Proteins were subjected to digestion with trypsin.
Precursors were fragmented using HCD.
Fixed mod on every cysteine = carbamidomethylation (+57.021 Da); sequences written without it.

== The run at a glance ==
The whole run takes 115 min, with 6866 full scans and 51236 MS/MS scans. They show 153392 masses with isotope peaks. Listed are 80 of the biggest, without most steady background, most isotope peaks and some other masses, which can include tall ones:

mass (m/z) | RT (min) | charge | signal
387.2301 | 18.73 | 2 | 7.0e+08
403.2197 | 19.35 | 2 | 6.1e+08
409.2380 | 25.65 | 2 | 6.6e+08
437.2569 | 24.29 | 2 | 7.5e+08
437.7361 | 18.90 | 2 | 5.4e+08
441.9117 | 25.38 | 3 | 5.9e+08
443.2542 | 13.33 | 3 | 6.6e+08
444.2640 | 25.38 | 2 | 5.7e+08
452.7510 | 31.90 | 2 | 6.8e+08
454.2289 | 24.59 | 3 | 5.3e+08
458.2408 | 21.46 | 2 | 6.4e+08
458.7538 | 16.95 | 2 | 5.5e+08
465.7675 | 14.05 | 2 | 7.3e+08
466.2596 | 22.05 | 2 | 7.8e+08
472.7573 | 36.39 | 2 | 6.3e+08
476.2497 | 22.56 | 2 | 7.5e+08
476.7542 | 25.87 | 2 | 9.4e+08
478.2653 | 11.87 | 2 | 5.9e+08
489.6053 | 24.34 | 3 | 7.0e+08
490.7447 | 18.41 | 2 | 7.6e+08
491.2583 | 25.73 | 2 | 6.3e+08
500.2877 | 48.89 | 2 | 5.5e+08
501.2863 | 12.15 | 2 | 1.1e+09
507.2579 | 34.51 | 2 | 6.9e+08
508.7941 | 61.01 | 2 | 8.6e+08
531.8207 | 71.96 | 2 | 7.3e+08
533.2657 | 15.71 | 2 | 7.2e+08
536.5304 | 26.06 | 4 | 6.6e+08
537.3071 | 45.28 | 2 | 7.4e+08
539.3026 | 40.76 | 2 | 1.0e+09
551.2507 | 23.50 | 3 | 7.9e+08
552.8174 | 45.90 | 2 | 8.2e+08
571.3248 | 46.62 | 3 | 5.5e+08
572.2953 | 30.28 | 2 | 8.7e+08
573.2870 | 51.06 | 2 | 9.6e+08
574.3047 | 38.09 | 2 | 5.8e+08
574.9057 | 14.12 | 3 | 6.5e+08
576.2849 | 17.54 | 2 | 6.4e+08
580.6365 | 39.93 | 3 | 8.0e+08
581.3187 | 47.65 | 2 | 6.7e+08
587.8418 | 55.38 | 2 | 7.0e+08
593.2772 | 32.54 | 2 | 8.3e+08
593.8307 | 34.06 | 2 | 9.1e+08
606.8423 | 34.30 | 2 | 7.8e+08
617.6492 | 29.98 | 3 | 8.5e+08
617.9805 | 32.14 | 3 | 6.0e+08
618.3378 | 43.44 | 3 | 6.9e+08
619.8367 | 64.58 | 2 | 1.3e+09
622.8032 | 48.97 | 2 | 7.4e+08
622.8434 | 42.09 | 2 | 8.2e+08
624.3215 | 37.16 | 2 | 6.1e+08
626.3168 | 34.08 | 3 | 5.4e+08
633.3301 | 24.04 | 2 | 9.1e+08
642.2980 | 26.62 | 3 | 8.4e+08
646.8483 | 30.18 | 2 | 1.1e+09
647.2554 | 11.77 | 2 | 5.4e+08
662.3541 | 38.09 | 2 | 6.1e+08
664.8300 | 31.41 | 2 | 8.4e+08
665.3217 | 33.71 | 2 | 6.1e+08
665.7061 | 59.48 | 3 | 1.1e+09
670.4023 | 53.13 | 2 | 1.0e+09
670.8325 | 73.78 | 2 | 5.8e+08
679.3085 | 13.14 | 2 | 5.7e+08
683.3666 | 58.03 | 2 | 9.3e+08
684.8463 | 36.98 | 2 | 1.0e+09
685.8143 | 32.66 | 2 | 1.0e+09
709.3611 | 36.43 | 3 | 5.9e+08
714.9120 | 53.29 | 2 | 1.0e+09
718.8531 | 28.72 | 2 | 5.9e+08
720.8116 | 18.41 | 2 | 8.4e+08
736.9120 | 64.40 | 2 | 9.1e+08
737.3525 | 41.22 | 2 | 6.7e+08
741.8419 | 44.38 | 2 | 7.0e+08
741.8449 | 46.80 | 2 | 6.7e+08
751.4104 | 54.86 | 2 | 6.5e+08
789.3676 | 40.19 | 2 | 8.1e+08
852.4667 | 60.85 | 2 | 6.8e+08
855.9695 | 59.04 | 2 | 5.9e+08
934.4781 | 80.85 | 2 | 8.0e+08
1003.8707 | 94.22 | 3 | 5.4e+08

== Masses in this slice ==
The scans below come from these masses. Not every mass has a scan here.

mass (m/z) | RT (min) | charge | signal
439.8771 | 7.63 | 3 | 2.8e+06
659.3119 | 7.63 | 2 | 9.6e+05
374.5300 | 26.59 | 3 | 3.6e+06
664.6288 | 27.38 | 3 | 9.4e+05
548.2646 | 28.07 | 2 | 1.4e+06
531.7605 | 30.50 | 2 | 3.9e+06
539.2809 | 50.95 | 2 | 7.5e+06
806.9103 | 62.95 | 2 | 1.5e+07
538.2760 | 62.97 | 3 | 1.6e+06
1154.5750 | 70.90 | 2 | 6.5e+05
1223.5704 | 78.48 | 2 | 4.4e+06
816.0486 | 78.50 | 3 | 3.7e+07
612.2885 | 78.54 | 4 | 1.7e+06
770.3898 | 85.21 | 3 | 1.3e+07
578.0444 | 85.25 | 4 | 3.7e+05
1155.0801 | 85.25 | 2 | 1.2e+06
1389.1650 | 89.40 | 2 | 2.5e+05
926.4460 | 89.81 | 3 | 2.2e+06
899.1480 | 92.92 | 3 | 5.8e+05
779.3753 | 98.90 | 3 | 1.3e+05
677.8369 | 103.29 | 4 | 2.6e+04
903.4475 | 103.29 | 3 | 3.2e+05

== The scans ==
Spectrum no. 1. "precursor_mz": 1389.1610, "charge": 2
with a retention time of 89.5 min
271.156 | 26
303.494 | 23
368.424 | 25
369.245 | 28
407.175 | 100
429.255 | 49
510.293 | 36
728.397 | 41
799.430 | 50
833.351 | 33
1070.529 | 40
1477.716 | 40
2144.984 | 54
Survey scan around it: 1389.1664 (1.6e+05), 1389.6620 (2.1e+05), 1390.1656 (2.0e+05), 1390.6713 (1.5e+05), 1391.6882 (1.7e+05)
Fragment assignments:
510.293 → y4
728.397 → y6 +FA
799.430 → y7 +A
2144.984 → y21
407.175 → b3 +VFC
Best candidate: VFCLLGDGESAEGSVWEAAAFASIYK
How sure: low
Alternatives: none in contention

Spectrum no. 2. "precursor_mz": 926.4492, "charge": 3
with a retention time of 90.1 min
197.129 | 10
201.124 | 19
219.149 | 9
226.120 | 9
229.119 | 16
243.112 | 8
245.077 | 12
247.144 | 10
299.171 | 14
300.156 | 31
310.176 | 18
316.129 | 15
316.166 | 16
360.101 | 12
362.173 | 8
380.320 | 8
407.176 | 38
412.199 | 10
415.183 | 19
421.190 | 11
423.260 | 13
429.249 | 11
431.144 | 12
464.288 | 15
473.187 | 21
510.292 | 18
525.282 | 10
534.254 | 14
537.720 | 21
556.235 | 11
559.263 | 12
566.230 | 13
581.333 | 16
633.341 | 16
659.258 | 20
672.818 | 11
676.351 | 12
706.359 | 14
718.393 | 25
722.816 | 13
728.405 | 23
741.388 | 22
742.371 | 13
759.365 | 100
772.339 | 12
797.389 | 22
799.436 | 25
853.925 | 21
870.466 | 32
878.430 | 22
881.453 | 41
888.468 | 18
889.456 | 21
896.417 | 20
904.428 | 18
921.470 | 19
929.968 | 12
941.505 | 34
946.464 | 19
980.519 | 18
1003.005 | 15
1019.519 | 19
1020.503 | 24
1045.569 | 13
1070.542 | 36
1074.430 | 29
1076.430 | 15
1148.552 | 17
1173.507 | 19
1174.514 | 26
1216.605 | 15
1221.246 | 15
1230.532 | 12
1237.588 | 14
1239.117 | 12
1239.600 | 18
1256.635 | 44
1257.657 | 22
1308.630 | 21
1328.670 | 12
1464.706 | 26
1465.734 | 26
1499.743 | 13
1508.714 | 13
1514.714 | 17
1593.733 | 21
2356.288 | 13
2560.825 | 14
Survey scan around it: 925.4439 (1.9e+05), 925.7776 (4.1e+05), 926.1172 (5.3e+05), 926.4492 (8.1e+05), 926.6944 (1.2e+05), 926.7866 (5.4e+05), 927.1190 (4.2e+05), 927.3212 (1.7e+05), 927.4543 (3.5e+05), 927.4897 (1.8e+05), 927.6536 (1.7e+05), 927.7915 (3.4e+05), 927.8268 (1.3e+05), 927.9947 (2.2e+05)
Fragment assignments:
310.176 → y2 +YK
423.260 → y3 +I
510.292 → y4 +S
581.333 → y5 +A
728.405 → y6 +F
799.436 → y7 +A
870.466 → y8 +A
941.505 → y9 +A
1070.542 → y10 +E
1256.635 → y11 +W
1499.743 → y14 +GSV
247.144 → b2 +VF
407.176 → b3 +C
633.341 → b5 +LL
1239.600 → y11-NH3
741.388 → y14-H2O++
219.149 → a2
421.190 → internal FCL
Best candidate: VFCLLGDGESAEGSVWEAAAFASIYK
How sure: very high
Alternatives: none in contention

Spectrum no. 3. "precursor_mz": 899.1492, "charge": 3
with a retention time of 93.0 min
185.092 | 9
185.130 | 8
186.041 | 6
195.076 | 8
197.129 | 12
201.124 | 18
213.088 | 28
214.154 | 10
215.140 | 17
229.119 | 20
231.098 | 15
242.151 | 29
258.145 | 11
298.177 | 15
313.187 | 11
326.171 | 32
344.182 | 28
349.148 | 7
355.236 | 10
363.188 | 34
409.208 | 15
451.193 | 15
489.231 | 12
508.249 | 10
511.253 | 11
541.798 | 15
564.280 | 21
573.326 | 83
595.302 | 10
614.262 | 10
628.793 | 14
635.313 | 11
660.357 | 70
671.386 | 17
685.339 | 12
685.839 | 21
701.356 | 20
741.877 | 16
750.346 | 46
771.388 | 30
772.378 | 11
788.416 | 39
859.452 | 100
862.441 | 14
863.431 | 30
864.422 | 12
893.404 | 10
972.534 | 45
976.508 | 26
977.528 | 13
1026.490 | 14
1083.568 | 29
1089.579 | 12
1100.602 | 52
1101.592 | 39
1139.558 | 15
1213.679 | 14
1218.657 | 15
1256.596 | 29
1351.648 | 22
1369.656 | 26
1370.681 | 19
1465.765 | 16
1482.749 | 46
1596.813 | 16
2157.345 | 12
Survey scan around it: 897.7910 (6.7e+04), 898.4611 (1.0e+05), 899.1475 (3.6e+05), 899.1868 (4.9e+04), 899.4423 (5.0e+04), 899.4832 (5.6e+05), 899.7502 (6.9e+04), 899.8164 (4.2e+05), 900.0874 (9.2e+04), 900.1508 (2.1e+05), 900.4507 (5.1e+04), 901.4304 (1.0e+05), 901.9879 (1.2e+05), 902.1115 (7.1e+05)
Fragment assignments:
363.188 → y3 +SEK
573.326 → y5 +PL
660.357 → y6 +S
788.416 → y7 +Q
859.452 → y8 +A
972.534 → y9 +L
1100.602 → y10 +Q
1213.679 → y11 +I
231.098 → b2 +ET
344.182 → b3 +L
628.793 → b11++
1369.656 → b12 +L
685.339 → b12++
1482.749 → b13 +L
741.877 → b13++
862.441 → b15++ +IQ
258.145 → y2-H2O
771.388 → y7-NH3
1083.568 → y10-NH3
541.798 → y10-H2O++
213.088 → b2-H2O
326.171 → b3-H2O
489.231 → b4-H2O
1351.648 → b12-H2O
185.092 → internal PS
185.130 → internal IA
197.129 → internal TL-H2O
201.124 → internal LS
214.154 → internal IQ-CO
215.140 → internal TL
229.119 → internal DL
242.151 → internal IQ
298.177 → internal SPL
313.187 → internal QLA
355.236 → internal LIQ
451.193 → internal PSEH
564.280 → internal PSEHI
635.313 → internal PSEHIA
Best candidate: ETLYPSEHIADLLIQLAQSPLSEK
How sure: very high
Alternatives: none in contention

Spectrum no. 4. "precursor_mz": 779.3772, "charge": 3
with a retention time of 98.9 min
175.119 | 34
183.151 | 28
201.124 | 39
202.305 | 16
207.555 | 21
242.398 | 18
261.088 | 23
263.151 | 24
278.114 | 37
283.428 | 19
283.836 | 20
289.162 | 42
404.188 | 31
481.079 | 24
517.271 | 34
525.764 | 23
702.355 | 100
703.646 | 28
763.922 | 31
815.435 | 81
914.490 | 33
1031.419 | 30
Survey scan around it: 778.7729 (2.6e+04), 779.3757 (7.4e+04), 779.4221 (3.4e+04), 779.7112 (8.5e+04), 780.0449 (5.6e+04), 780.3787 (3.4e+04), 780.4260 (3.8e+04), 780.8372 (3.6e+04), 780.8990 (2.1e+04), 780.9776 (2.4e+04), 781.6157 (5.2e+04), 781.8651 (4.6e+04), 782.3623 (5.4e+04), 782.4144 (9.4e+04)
Fragment assignments:
175.119 → y1 +R
289.162 → y2 +N
404.188 → y3 +D
517.271 → y4 +L
702.355 → y6 +NA
815.435 → y7 +L
914.490 → y8 +V
278.114 → b2 +YN
1031.419 → b8
261.088 → b2-NH3
Best candidate: YNMEFFQAYDIVLNALDNR
How sure: very high
Alternatives: none in contention

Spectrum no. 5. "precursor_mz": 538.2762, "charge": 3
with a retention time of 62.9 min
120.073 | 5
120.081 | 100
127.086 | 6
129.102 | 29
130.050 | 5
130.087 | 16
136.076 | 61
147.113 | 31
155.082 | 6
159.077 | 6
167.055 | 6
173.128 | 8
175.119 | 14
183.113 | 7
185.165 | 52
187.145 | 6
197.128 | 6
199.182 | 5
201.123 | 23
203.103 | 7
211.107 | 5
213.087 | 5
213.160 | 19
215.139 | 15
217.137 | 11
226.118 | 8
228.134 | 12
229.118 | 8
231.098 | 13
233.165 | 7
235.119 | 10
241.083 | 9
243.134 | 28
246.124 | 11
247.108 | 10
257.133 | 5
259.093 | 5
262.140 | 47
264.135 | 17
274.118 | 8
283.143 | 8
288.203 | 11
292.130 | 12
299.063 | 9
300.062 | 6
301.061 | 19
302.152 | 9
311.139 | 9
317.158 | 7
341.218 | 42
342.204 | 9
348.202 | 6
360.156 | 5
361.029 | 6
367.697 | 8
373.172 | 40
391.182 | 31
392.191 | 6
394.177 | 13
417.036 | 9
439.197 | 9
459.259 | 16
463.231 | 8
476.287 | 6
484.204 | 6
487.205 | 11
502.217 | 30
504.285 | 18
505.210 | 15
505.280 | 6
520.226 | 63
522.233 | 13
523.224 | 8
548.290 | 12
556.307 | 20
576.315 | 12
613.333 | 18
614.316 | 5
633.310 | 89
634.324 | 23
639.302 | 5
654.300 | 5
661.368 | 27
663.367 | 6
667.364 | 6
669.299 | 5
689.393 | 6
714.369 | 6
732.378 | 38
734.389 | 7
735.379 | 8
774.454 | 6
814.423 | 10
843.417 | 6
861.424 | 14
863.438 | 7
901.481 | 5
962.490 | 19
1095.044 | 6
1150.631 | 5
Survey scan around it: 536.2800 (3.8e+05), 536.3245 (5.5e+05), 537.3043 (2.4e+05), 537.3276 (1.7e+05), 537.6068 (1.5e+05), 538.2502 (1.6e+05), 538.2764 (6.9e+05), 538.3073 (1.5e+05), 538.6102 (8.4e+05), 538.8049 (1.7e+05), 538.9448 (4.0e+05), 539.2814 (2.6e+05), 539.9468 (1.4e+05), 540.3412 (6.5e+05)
Fragment assignments:
147.113 → y1 +K
262.140 → y2 +D
391.182 → y3 +E
520.226 → y4 +E
633.310 → y5 +L
317.158 → y5++
732.378 → y6 +V
861.424 → y7 +E
213.160 → b2 +LV
341.218 → b3 +Q
504.285 → b4 +Y
129.102 → y1-H2O
130.087 → y1-NH3
373.172 → y3-H2O
502.217 → y4-H2O
714.369 → y6-H2O
843.417 → y7-H2O
634.324 → b5-NH3
734.389 → b6-H2O
735.379 → b6-NH3
863.438 → b7-H2O
962.490 → b8-H2O
185.165 → a2
476.287 → a4
201.123 → internal EV-CO
203.103 → internal TE-CO
211.107 → internal EV-H2O
213.087 → internal TE-H2O
215.139 → internal LE-CO
228.134 → internal VQ
229.118 → internal EV
231.098 → internal TE
241.083 → internal EE-H2O
243.134 → internal LE
259.093 → internal EE
264.135 → internal QY-CO
283.143 → internal YF-CO
292.130 → internal QY
311.139 → internal YF
342.204 → internal EVL
439.197 → internal QYF
487.205 → internal LEED
120.081 → immonium F
136.076 → immonium Y
Best candidate: LVQYFTEVLEEDK
How sure: very high
Alternatives: none in contention

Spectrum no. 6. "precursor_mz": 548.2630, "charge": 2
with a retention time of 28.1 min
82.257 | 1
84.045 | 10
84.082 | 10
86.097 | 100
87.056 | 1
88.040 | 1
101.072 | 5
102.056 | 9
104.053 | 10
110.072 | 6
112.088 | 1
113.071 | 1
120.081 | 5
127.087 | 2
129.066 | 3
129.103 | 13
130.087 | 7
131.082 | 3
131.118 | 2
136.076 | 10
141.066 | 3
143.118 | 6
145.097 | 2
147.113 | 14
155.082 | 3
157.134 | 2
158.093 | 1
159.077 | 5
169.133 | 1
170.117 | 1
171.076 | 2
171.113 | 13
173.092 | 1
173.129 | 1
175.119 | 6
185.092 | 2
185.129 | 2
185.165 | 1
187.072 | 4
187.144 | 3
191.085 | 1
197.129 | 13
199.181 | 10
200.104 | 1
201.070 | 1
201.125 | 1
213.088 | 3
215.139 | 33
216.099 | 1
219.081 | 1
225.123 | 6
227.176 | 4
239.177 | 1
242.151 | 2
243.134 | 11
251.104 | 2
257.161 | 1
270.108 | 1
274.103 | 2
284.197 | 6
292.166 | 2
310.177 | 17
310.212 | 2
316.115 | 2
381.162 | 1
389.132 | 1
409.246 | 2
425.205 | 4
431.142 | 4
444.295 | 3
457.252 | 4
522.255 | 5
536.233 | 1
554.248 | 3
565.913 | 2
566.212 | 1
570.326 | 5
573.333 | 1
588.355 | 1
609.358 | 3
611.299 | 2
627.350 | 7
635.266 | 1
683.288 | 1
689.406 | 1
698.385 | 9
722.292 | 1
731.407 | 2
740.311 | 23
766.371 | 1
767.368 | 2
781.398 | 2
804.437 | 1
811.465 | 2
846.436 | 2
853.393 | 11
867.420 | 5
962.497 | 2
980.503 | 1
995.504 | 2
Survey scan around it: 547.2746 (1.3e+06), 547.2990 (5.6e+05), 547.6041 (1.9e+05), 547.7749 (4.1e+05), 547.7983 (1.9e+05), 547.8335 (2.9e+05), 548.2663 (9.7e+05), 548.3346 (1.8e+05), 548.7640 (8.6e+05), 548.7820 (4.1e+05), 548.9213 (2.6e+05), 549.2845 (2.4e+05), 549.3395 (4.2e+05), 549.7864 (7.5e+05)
Fragment assignments:
147.113 → y1 +K
310.177 → y2 +Y
425.205 → y3 +D
554.248 → y4 +E
683.288 → y5 +E
740.311 → y6 +G
853.393 → y7 +I
243.134 → b2 +EL
129.103 → y1-H2O
130.087 → y1-NH3
292.166 → y2-H2O
536.233 → y4-H2O
722.292 → y6-H2O
225.123 → b2-H2O
102.056 → a1
215.139 → a2
159.077 → internal GE-CO
187.072 → internal GE
199.181 → internal LI-CO
227.176 → internal LI
316.115 → internal GEE
431.142 → internal GEED
84.045 → immonium E-H2O
84.082 → immonium K-NH3
86.097 → immonium L/I
88.040 → immonium D
136.076 → immonium Y
Best candidate: ELIGEEDYK
How sure: very high
Alternatives: none in contention
Probable co-eluting peptide: AVLIAGPPATGK [z=2] - b2 171.113, b3 284.197, y6 570.326, y7 627.350, y8 698.385, y9 811.465

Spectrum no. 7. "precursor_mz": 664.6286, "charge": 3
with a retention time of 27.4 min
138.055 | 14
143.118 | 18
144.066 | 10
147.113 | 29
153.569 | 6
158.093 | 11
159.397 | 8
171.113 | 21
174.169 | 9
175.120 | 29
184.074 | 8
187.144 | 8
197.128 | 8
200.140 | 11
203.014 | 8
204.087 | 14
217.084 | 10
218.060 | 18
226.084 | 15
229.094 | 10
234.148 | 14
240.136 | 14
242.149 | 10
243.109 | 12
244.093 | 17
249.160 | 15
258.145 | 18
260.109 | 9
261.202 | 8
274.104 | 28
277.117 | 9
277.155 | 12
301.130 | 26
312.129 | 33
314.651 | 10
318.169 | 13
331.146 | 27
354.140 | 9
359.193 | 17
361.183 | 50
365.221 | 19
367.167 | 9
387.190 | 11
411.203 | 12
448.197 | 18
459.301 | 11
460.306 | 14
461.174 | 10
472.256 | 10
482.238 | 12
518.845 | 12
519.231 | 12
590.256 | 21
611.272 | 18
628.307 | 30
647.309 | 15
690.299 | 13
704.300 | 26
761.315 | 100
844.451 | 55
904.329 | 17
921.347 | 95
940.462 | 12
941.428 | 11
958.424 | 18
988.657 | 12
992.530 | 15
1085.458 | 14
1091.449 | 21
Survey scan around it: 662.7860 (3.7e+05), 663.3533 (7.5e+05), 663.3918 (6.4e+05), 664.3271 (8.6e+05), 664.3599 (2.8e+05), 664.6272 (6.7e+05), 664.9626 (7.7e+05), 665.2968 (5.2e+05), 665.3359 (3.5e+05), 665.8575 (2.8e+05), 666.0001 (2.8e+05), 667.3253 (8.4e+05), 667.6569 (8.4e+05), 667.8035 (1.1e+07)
Fragment assignments:
175.120 → y1 +R
361.183 → y3 +GE
590.256 → y5 +ND
704.300 → y6 +N
761.315 → y7 +G
921.347 → y8 +C
461.174 → y8++
1091.449 → y10 +GL
171.113 → b2 +VA
258.145 → b3 +S
628.307 → b6 +QNQ
958.424 → b9 +LCG
158.093 → y1-NH3
904.329 → y8-NH3
240.136 → b3-H2O
482.238 → b5-H2O
611.272 → b6-NH3
941.428 → b9-NH3
143.118 → a2
218.060 → internal CG
229.094 → internal NN
242.149 → internal QL
243.109 → internal QN
331.146 → internal LCG
Best candidate: VASQNQLCGLCGNNDGER
How sure: very high
Alternatives: none in contention

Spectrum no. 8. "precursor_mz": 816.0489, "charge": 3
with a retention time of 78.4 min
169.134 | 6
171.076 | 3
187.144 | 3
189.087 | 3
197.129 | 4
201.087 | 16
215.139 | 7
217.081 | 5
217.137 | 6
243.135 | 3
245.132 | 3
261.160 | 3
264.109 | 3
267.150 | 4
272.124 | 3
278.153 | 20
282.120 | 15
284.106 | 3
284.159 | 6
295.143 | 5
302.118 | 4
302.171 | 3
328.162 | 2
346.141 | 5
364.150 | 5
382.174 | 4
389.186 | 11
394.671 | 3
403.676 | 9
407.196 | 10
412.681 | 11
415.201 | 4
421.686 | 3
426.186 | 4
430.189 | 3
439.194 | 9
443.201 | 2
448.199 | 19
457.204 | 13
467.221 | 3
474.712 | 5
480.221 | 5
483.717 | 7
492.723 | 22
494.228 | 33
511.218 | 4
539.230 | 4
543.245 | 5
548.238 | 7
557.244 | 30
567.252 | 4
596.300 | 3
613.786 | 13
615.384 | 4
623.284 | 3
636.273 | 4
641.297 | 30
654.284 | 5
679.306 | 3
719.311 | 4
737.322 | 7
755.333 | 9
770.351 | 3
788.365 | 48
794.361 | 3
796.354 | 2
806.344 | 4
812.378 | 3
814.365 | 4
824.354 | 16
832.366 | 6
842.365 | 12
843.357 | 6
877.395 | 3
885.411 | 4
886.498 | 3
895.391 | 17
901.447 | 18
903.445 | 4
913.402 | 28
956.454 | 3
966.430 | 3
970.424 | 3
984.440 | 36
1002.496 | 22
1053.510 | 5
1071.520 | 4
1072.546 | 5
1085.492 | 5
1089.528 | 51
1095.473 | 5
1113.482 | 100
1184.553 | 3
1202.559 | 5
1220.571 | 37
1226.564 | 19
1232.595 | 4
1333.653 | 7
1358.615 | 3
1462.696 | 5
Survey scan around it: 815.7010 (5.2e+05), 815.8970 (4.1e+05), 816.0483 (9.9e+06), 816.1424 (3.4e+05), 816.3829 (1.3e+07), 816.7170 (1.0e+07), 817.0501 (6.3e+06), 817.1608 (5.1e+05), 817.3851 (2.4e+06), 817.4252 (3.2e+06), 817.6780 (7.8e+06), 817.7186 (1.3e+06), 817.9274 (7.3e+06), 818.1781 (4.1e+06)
Fragment assignments:
278.153 → y2 +MK
407.196 → y3 +E
494.228 → y4 +S
641.297 → y5 +F
788.365 → y6 +F
901.447 → y7 +L
1002.496 → y8 +T
1089.528 → y9 +S
1220.571 → y10 +M
1333.653 → y11 +I
1462.696 → y12 +E
282.120 → b3 +SGH
480.221 → b5 +PT
567.252 → b6 +S
654.284 → b7 +S
755.333 → b8 +T
842.365 → b9 +S
421.686 → b9++
913.402 → b10 +A
457.204 → b10++
984.440 → b11 +A
492.723 → b11++
1113.482 → b12 +E
557.244 → b12++
1226.564 → b13 +I
613.786 → b13++
679.306 → b14++ +M
389.186 → y3-H2O
623.284 → y5-H2O
770.351 → y6-H2O
1071.520 → y9-H2O
1202.559 → y10-H2O
264.109 → b3-H2O
636.273 → b7-H2O
737.322 → b8-H2O
824.354 → b9-H2O
412.681 → b9-H2O++
895.391 → b10-H2O
448.199 → b10-H2O++
966.430 → b11-H2O
483.717 → b11-H2O++
1095.473 → b12-H2O
548.238 → b12-H2O++
814.365 → a9
885.411 → a10
1085.492 → a12
171.076 → internal TS-H2O
187.144 → internal TL-CO
189.087 → internal TS
197.129 → internal TL-H2O
201.087 → internal AE
215.139 → internal TL
217.081 → internal SE
217.137 → internal IM-CO
243.135 → internal EI
245.132 → internal IM
261.160 → internal LF
267.150 → internal FF-CO
272.124 → internal AAE
284.159 → internal STL-H2O
295.143 → internal FF
302.171 → internal STL
346.141 → internal FSE-H2O
364.150 → internal FSE
382.174 → internal FFS
511.218 → internal FFSE
Best candidate: SGHPTSSTSAAEIMSTLFFSEMK
How sure: very high
Alternatives: none in contention

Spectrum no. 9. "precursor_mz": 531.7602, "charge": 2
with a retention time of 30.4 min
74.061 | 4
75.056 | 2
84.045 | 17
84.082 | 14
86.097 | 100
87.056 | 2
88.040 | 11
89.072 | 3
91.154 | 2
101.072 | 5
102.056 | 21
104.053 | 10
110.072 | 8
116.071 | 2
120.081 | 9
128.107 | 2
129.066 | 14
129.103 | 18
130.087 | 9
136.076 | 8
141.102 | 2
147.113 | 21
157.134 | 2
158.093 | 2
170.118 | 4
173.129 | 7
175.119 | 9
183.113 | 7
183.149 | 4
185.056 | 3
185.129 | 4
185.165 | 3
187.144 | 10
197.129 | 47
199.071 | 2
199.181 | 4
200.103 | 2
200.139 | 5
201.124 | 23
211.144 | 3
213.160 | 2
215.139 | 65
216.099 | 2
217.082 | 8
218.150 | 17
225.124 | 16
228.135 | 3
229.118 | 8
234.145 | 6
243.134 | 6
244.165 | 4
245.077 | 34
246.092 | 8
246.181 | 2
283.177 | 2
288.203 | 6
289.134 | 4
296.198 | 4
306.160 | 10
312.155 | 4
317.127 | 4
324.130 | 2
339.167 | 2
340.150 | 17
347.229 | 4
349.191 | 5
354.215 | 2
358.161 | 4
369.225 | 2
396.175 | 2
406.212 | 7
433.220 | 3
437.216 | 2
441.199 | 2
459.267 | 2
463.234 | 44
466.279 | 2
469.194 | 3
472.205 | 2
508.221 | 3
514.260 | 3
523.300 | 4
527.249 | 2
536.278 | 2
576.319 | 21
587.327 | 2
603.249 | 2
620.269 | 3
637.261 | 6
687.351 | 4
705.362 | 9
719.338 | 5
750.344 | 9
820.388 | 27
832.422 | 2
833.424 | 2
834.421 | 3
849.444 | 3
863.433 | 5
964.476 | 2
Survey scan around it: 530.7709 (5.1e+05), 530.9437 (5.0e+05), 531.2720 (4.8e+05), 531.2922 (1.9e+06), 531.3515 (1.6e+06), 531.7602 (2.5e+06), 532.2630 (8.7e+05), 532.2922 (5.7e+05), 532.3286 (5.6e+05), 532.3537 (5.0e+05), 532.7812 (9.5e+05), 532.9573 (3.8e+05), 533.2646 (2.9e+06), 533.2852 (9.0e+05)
Fragment assignments:
147.113 → y1 +K
218.150 → y2 +A
349.191 → y3 +M
406.212 → y4 +G
463.234 → y5 +G
576.319 → y6 +L
705.362 → y7 +E
820.388 → y8 +D
243.134 → b2 +EI
358.161 → b3 +D
129.103 → y1-H2O
130.087 → y1-NH3
200.139 → y2-H2O
201.124 → y2-NH3
687.351 → y7-H2O
225.124 → b2-H2O
340.150 → b3-H2O
469.194 → b4-H2O
102.056 → a1
215.139 → a2
217.082 → internal DE-CO
228.135 → internal LGG
229.118 → internal ID
245.077 → internal DE
246.092 → internal GGM
317.127 → internal GGMA
84.045 → immonium E-H2O
84.082 → immonium K-NH3
86.097 → immonium L/I
88.040 → immonium D
104.053 → immonium M
Best candidate: EIDELGGMAK
How sure: very high
Alternatives: none in contention

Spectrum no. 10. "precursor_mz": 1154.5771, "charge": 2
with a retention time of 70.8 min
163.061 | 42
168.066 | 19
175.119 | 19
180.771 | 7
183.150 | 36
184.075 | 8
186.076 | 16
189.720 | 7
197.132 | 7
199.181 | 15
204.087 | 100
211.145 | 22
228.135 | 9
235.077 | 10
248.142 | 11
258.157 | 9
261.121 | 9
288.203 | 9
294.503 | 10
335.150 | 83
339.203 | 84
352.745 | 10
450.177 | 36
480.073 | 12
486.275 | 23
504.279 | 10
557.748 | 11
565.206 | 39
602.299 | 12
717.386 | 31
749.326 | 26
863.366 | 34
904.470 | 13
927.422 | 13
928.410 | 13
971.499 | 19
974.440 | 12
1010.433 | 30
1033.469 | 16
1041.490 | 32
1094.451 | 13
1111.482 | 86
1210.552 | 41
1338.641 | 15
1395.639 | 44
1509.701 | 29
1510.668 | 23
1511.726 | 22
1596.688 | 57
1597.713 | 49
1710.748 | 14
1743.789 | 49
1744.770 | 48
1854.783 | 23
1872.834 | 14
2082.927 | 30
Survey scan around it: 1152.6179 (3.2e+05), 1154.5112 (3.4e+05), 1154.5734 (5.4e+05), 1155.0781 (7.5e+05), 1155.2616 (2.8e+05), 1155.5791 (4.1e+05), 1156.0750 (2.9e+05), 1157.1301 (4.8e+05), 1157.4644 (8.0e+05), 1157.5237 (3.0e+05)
Fragment assignments:
175.119 → y1 +R
335.150 → y2 +C
450.177 → y3 +D
565.206 → y4 +D
749.326 → y6 +AL
863.366 → y7 +N
1010.433 → y8 +F
1111.482 → y9 +T
1210.552 → y10 +V
1395.639 → y12 +GQ
1509.701 → y13 +N
1596.688 → y14 +S
1743.789 → y15 +F
1041.490 → y18++ +PLQ
1094.451 → y9-NH3
1854.783 → y16-NH3
927.422 → y16-H2O++
199.181 → a2
183.150 → internal IP-CO
211.145 → internal IP
228.135 → internal QV
339.203 → internal PLQ
486.275 → internal PLQF
Best candidate: LIPLQFSNGQVTFNALDDCR
How sure: very high
Alternatives: none in contention

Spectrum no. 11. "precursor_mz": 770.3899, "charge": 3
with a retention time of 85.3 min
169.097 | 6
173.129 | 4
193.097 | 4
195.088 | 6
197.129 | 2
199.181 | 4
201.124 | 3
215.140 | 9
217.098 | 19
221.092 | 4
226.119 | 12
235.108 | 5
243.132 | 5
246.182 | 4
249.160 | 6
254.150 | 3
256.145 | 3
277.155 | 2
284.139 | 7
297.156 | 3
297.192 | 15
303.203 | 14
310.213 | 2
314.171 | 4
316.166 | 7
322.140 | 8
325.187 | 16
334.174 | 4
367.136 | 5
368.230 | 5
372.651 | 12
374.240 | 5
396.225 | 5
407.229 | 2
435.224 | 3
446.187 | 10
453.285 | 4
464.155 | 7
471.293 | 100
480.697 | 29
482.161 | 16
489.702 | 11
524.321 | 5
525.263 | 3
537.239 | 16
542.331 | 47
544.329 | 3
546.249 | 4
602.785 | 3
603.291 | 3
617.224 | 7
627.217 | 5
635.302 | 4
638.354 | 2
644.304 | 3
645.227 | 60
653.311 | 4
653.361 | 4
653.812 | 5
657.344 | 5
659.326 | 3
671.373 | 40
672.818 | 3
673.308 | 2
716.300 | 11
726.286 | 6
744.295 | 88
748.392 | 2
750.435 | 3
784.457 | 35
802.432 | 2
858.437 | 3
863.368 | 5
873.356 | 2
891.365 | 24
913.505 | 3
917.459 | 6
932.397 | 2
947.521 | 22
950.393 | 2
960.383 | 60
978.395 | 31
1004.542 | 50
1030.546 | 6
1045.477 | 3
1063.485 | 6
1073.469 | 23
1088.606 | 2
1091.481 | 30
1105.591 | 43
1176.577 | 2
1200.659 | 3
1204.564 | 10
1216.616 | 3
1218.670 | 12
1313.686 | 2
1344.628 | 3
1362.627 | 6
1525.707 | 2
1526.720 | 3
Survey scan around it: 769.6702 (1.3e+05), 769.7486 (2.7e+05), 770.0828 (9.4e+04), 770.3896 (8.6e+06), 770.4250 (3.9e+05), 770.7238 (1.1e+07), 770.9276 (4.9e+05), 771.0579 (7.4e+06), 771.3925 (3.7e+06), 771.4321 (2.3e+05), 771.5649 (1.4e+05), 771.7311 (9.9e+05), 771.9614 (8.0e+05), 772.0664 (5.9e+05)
Fragment assignments:
246.182 → y2 +VK
303.203 → y3 +G
374.240 → y4 +A
471.293 → y5 +P
542.331 → y6 +A
671.373 → y7 +E
784.457 → y8 +L
947.521 → y9 +Y
1004.542 → y10 +G
1105.591 → y11 +T
1218.670 → y12 +L
195.088 → b2 +HG
367.136 → b4 +GD
482.161 → b5 +D
645.227 → b6 +Y
744.295 → b7 +V
372.651 → b7++
891.365 → b8 +F
446.187 → b8++
978.395 → b9 +S
489.702 → b9++
1091.481 → b10 +L
546.249 → b10++
1204.564 → b11 +L
602.785 → b11++
653.311 → b12++ +T
1362.627 → b13 +G
1525.707 → b14 +Y
653.361 → y7-H2O
1200.659 → y12-H2O
464.155 → b5-H2O
627.217 → b6-H2O
726.286 → b7-H2O
873.356 → b8-H2O
960.383 → b9-H2O
480.697 → b9-H2O++
1073.469 → b10-H2O
537.239 → b10-H2O++
644.304 → b12-H2O++
1344.628 → b13-H2O
672.818 → b13-H2O++
716.300 → a7
863.368 → a8
1063.485 → a10
1176.577 → a11
169.097 → internal AP
173.129 → internal SL-CO
193.097 → internal GY-CO
197.129 → internal LT-H2O
201.124 → internal SL
215.140 → internal LT
217.098 → internal FS-H2O
221.092 → internal GY
226.119 → internal PAG
235.108 → internal FS
243.132 → internal LE
249.160 → internal YL-CO
277.155 → internal YL
297.156 → internal APAG
314.171 → internal LEA
316.166 → internal VFS-H2O
322.140 → internal TGY
325.187 → internal PAGV
334.174 → internal VFS
435.224 → internal LTGY
603.291 → b11++ 13C
653.812 → b12++ 13C
1526.720 → b14 13C
Best candidate: HGGDDYVFSLLTGYLEAPAGVK
How sure: very high
Alternatives: none in contention

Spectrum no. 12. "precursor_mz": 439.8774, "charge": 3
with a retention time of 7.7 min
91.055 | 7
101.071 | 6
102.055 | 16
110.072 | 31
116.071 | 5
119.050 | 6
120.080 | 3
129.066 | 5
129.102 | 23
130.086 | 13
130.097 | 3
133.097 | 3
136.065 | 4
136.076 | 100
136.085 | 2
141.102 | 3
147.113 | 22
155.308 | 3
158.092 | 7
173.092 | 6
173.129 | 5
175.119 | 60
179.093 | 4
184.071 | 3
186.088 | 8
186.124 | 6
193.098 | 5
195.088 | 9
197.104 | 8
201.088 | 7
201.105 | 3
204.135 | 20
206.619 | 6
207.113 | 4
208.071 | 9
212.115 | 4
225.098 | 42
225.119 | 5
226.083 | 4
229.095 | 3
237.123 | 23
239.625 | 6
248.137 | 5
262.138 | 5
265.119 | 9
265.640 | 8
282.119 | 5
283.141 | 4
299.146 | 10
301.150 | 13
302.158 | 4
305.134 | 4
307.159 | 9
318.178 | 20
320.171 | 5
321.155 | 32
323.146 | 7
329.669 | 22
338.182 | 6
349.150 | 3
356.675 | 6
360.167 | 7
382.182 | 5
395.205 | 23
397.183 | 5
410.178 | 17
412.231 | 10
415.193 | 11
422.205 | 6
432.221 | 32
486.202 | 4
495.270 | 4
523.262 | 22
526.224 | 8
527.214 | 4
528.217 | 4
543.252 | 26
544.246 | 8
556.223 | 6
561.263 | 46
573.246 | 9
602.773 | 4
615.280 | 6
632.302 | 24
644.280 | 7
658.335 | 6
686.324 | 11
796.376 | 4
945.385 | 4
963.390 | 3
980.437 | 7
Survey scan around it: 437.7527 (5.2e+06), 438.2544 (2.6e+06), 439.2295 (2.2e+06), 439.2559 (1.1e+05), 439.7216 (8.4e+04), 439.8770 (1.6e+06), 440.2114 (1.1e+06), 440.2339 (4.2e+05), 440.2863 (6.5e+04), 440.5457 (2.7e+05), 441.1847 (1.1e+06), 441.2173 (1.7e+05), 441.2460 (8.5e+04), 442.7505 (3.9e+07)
Fragment assignments:
147.113 → y1 +K
204.135 → y2 +G
318.178 → y3 +N
432.221 → y4 +N
561.263 → y5 +E
632.302 → y6 +A
980.437 → y9 +GQY
602.773 → y11++ +SH
338.182 → b3 +ISH
395.205 → b4 +G
523.262 → b5 +Q
262.138 → b5++
686.324 → b6 +Y
129.102 → y1-H2O
130.086 → y1-NH3
186.124 → y2-H2O
301.150 → y3-NH3
415.193 → y4-NH3
543.252 → y5-H2O
615.280 → y6-NH3
320.171 → b3-H2O
173.129 → a2
495.270 → a5
658.335 → a6
158.092 → internal GQ-CO
173.092 → internal AE-CO
186.088 → internal GQ
195.088 → internal HG
197.104 → internal SH-CO
201.088 → internal AE
225.098 → internal SH
229.095 → internal NN
282.119 → internal SHG
323.146 → internal HGQ
349.150 → internal GQY
410.178 → internal SHGQ
101.071 → immonium Q
102.055 → immonium E
110.072 → immonium H
136.076 → immonium Y
Best candidate: ISHGQYAENNGK
How sure: very high
Alternatives: none in contention

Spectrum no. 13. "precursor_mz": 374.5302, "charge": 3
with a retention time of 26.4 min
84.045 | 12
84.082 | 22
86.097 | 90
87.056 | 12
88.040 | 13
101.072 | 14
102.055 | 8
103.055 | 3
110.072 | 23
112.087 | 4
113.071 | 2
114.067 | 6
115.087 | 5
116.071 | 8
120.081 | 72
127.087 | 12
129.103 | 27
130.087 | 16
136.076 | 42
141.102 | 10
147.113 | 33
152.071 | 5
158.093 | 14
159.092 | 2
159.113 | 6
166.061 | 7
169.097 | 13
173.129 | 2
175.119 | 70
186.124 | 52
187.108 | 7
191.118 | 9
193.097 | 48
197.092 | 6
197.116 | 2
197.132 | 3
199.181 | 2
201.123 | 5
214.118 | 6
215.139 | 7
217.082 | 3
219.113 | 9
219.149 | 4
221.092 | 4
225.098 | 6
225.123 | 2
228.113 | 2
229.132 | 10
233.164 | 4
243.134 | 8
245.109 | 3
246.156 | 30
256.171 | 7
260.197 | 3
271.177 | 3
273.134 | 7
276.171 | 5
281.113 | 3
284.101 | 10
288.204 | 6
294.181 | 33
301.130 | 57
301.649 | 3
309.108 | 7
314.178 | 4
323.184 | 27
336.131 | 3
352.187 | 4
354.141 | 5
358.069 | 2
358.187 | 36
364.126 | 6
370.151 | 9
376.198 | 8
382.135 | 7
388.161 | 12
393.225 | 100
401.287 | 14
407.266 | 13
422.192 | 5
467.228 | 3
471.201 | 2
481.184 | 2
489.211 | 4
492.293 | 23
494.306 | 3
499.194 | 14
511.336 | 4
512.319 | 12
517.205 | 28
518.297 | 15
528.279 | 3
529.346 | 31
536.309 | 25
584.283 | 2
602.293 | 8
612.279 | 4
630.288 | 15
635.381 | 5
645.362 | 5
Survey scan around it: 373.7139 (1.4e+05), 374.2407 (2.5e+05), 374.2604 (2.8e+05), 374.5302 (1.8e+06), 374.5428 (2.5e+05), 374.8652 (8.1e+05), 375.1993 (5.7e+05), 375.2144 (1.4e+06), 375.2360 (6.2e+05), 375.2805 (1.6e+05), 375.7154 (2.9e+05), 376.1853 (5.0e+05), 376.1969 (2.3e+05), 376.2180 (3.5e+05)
Fragment assignments:
175.119 → y1 +R
246.156 → y2 +A
393.225 → y3 +F
197.116 → y3++
492.293 → y4 +V
301.130 → b2 +YH
388.161 → b3 +S
517.205 → b4 +E
630.288 → b5 +I
158.093 → y1-NH3
229.132 → y2-NH3
376.198 → y3-NH3
370.151 → b3-H2O
499.194 → b4-H2O
612.279 → b5-H2O
273.134 → a2
489.211 → a4
602.293 → a5
191.118 → internal FA-CO
215.139 → internal EI-CO
217.082 → internal SE
219.113 → internal FA
225.098 → internal HS
225.123 → internal EI-H2O
243.134 → internal EI
336.131 → internal HSE-H2O
354.141 → internal HSE
467.228 → internal HSEI
84.045 → immonium E-H2O
86.097 → immonium L/I
102.055 → immonium E
110.072 → immonium H
112.087 → immonium R-NH3
120.081 → immonium F
136.076 → immonium Y
Best candidate: YHSEIVFAR
How sure: very high
Alternatives: none in contention

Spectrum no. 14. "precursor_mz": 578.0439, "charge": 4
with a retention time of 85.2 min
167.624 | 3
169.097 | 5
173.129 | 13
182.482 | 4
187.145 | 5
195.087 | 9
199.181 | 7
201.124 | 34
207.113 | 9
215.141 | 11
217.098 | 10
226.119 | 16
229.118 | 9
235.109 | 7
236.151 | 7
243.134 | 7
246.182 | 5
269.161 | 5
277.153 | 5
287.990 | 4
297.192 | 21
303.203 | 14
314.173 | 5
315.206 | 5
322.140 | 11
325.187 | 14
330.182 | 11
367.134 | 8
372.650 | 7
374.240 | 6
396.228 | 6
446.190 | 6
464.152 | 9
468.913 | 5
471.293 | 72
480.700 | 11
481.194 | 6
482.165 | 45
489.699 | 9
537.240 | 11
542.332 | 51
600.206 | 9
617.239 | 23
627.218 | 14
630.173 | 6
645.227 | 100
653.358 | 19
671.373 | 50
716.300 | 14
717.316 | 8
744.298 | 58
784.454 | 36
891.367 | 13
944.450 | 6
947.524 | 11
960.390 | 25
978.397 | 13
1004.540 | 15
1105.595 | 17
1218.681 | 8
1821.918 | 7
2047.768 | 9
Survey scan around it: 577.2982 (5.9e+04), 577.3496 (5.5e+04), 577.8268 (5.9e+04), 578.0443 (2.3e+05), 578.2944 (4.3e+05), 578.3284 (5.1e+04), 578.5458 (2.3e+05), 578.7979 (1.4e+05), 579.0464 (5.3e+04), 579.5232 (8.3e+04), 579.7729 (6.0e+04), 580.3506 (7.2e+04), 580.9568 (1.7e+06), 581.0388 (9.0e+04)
Same neutral mass as scan 11, at another charge and at about the same time. The peaks in common include that scan's y5, y6, y7, y8, y9, y10, y11 and y12.
Fragment assignments:
246.182 → y2 +VK
303.203 → y3 +G
374.240 → y4 +A
471.293 → y5 +P
236.151 → y5++
542.332 → y6 +A
671.373 → y7 +E
784.454 → y8 +L
947.524 → y9 +Y
1004.540 → y10 +G
1105.595 → y11 +T
1218.681 → y12 +L
195.087 → b2 +HG
367.134 → b4 +GD
482.165 → b5 +D
645.227 → b6 +Y
744.298 → b7 +V
372.650 → b7++
891.367 → b8 +F
446.190 → b8++
978.397 → b9 +S
489.699 → b9++
653.358 → y7-H2O
464.152 → b5-H2O
627.218 → b6-H2O
960.390 → b9-H2O
480.700 → b9-H2O++
537.240 → b10-H2O++
716.300 → a7
169.097 → internal AP
173.129 → internal SL-CO
187.145 → internal LT-CO
201.124 → internal SL
207.113 → internal FS-CO
215.141 → internal LT
217.098 → internal FS-H2O
226.119 → internal PAG
235.109 → internal FS
243.134 → internal LE
277.153 → internal YL
314.173 → internal LEA
322.140 → internal TGY
325.187 → internal PAGV
Best candidate: HGGDDYVFSLLTGYLEAPAGVK
How sure: very high
Alternatives: none in contention

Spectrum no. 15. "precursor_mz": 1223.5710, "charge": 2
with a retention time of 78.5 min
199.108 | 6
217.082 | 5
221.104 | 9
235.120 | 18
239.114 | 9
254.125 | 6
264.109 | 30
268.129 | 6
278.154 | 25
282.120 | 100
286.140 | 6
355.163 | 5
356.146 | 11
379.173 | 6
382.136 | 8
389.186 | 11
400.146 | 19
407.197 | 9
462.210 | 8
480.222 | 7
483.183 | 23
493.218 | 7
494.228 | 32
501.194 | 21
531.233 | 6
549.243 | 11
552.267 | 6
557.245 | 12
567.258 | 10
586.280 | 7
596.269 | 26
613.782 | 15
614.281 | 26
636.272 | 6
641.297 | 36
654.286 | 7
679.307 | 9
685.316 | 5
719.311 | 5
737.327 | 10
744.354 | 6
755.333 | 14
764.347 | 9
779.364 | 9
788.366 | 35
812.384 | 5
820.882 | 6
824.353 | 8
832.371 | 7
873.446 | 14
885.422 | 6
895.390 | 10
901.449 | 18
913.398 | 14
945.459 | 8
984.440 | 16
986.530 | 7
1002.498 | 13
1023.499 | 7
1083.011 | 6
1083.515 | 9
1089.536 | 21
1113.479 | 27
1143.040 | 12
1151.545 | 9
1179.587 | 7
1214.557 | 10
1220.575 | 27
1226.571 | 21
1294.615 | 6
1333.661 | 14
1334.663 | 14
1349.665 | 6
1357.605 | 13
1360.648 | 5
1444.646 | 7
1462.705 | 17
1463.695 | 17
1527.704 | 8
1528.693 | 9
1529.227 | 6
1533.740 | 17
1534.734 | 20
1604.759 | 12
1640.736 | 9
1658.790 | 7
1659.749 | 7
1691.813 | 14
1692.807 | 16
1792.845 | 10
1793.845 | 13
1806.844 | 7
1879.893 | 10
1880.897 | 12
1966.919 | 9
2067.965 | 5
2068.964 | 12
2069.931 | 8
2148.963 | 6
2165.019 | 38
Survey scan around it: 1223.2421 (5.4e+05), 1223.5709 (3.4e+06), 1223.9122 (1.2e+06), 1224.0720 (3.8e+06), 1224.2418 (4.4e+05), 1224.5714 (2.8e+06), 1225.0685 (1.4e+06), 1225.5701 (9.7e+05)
Same neutral mass as scan 8, in a different charge state and at about the same time. The peaks in common include that scan's y5, y6, y7, y8, y9, y10, y11 and y12.
Fragment assignments:
278.154 → y2 +MK
407.197 → y3 +E
494.228 → y4 +S
641.297 → y5 +F
788.366 → y6 +F
901.449 → y7 +L
1002.498 → y8 +T
1089.536 → y9 +S
1220.575 → y10 +M
1333.661 → y11 +I
1462.705 → y12 +E
1533.740 → y13 +A
1604.759 → y14 +A
1691.813 → y15 +S
1792.845 → y16 +T
1879.893 → y17 +S
1966.919 → y18 +S
2067.965 → y19 +T
2165.019 → y20 +P
1083.011 → y20++
1151.545 → y21++ +H
282.120 → b3 +SGH
379.173 → b4 +P
480.222 → b5 +T
567.258 → b6 +S
654.286 → b7 +S
755.333 → b8 +T
913.398 → b10 +SA
984.440 → b11 +A
1113.479 → b12 +E
557.245 → b12++
1226.571 → b13 +I
613.782 → b13++
1357.605 → b14 +M
679.307 → b14++
1444.646 → b15 +S
1658.790 → b17 +TL
389.186 → y3-H2O
1143.040 → y21-NH3++
264.109 → b3-H2O
462.210 → b5-H2O
549.243 → b6-H2O
636.272 → b7-H2O
737.327 → b8-H2O
824.353 → b9-H2O
895.390 → b10-H2O
764.347 → b16-H2O++
820.882 → b17-H2O++
254.125 → a3
1214.557 → prec-H2O++
199.108 → internal PT
217.082 → internal SE
235.120 → internal HP
268.129 → internal PTS-H2O
286.140 → internal PTS
1083.515 → y20++ 13C
1334.663 → y11 13C
1534.734 → y13 13C
1692.807 → y15 13C
1793.845 → y16 13C
1880.897 → y17 13C
2068.964 → y19 13C
Best candidate: SGHPTSSTSAAEIMSTLFFSEMK
How sure: very high
Alternatives: none in contention

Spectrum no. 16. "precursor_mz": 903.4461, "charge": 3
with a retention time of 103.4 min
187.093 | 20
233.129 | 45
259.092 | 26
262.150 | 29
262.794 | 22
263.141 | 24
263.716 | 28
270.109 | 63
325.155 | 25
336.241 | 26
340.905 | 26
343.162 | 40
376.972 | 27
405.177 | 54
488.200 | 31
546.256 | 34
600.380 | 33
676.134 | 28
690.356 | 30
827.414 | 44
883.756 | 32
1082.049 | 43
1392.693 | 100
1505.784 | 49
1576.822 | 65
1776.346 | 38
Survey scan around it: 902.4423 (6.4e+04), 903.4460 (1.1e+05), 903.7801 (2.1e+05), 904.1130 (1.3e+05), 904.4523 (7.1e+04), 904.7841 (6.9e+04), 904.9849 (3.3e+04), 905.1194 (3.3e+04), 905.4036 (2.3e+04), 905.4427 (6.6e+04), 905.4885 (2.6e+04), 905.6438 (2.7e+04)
Fragment assignments:
262.150 → y2 +SR
690.356 → y5 +WLE
827.414 → y6 +H
1392.693 → y11
1505.784 → y12 +I
1576.822 → y13 +A
1082.049 → y19++
270.109 → b3 +DGP
546.256 → b5 +YI
187.093 → y3-H2O++
259.092 → internal EE
Best candidate: DGPYISAEEAVAIYTTTVHWLESR
How sure: high
Alternatives: none in contention

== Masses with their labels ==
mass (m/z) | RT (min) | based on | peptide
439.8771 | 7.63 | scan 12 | ISHGQYAENNGK
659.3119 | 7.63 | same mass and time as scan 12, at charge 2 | ISHGQYAENNGK
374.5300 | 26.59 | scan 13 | YHSEIVFAR
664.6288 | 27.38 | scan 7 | VASQNQLCGLCGNNDGER
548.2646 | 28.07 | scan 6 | ELIGEEDYK
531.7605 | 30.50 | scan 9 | EIDELGGMAK
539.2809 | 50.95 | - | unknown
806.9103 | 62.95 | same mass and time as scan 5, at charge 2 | LVQYFTEVLEEDK
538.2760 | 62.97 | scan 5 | LVQYFTEVLEEDK
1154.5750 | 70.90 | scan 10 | LIPLQFSNGQVTFNALDDCR
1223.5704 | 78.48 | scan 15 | SGHPTSSTSAAEIMSTLFFSEMK
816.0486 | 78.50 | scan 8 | SGHPTSSTSAAEIMSTLFFSEMK
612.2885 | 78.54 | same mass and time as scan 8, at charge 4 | SGHPTSSTSAAEIMSTLFFSEMK
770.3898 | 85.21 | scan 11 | HGGDDYVFSLLTGYLEAPAGVK
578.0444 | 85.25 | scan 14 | HGGDDYVFSLLTGYLEAPAGVK
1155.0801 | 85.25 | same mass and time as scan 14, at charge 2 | HGGDDYVFSLLTGYLEAPAGVK
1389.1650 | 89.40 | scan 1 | VFCLLGDGESAEGSVWEAAAFASIYK (uncertain)
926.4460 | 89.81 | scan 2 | VFCLLGDGESAEGSVWEAAAFASIYK
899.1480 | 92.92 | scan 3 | ETLYPSEHIADLLIQLAQSPLSEK
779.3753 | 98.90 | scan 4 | YNMEFFQAYDIVLNALDNR
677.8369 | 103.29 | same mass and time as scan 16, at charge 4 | DGPYISAEEAVAIYTTTVHWLESR
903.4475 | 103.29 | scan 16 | DGPYISAEEAVAIYTTTVHWLESR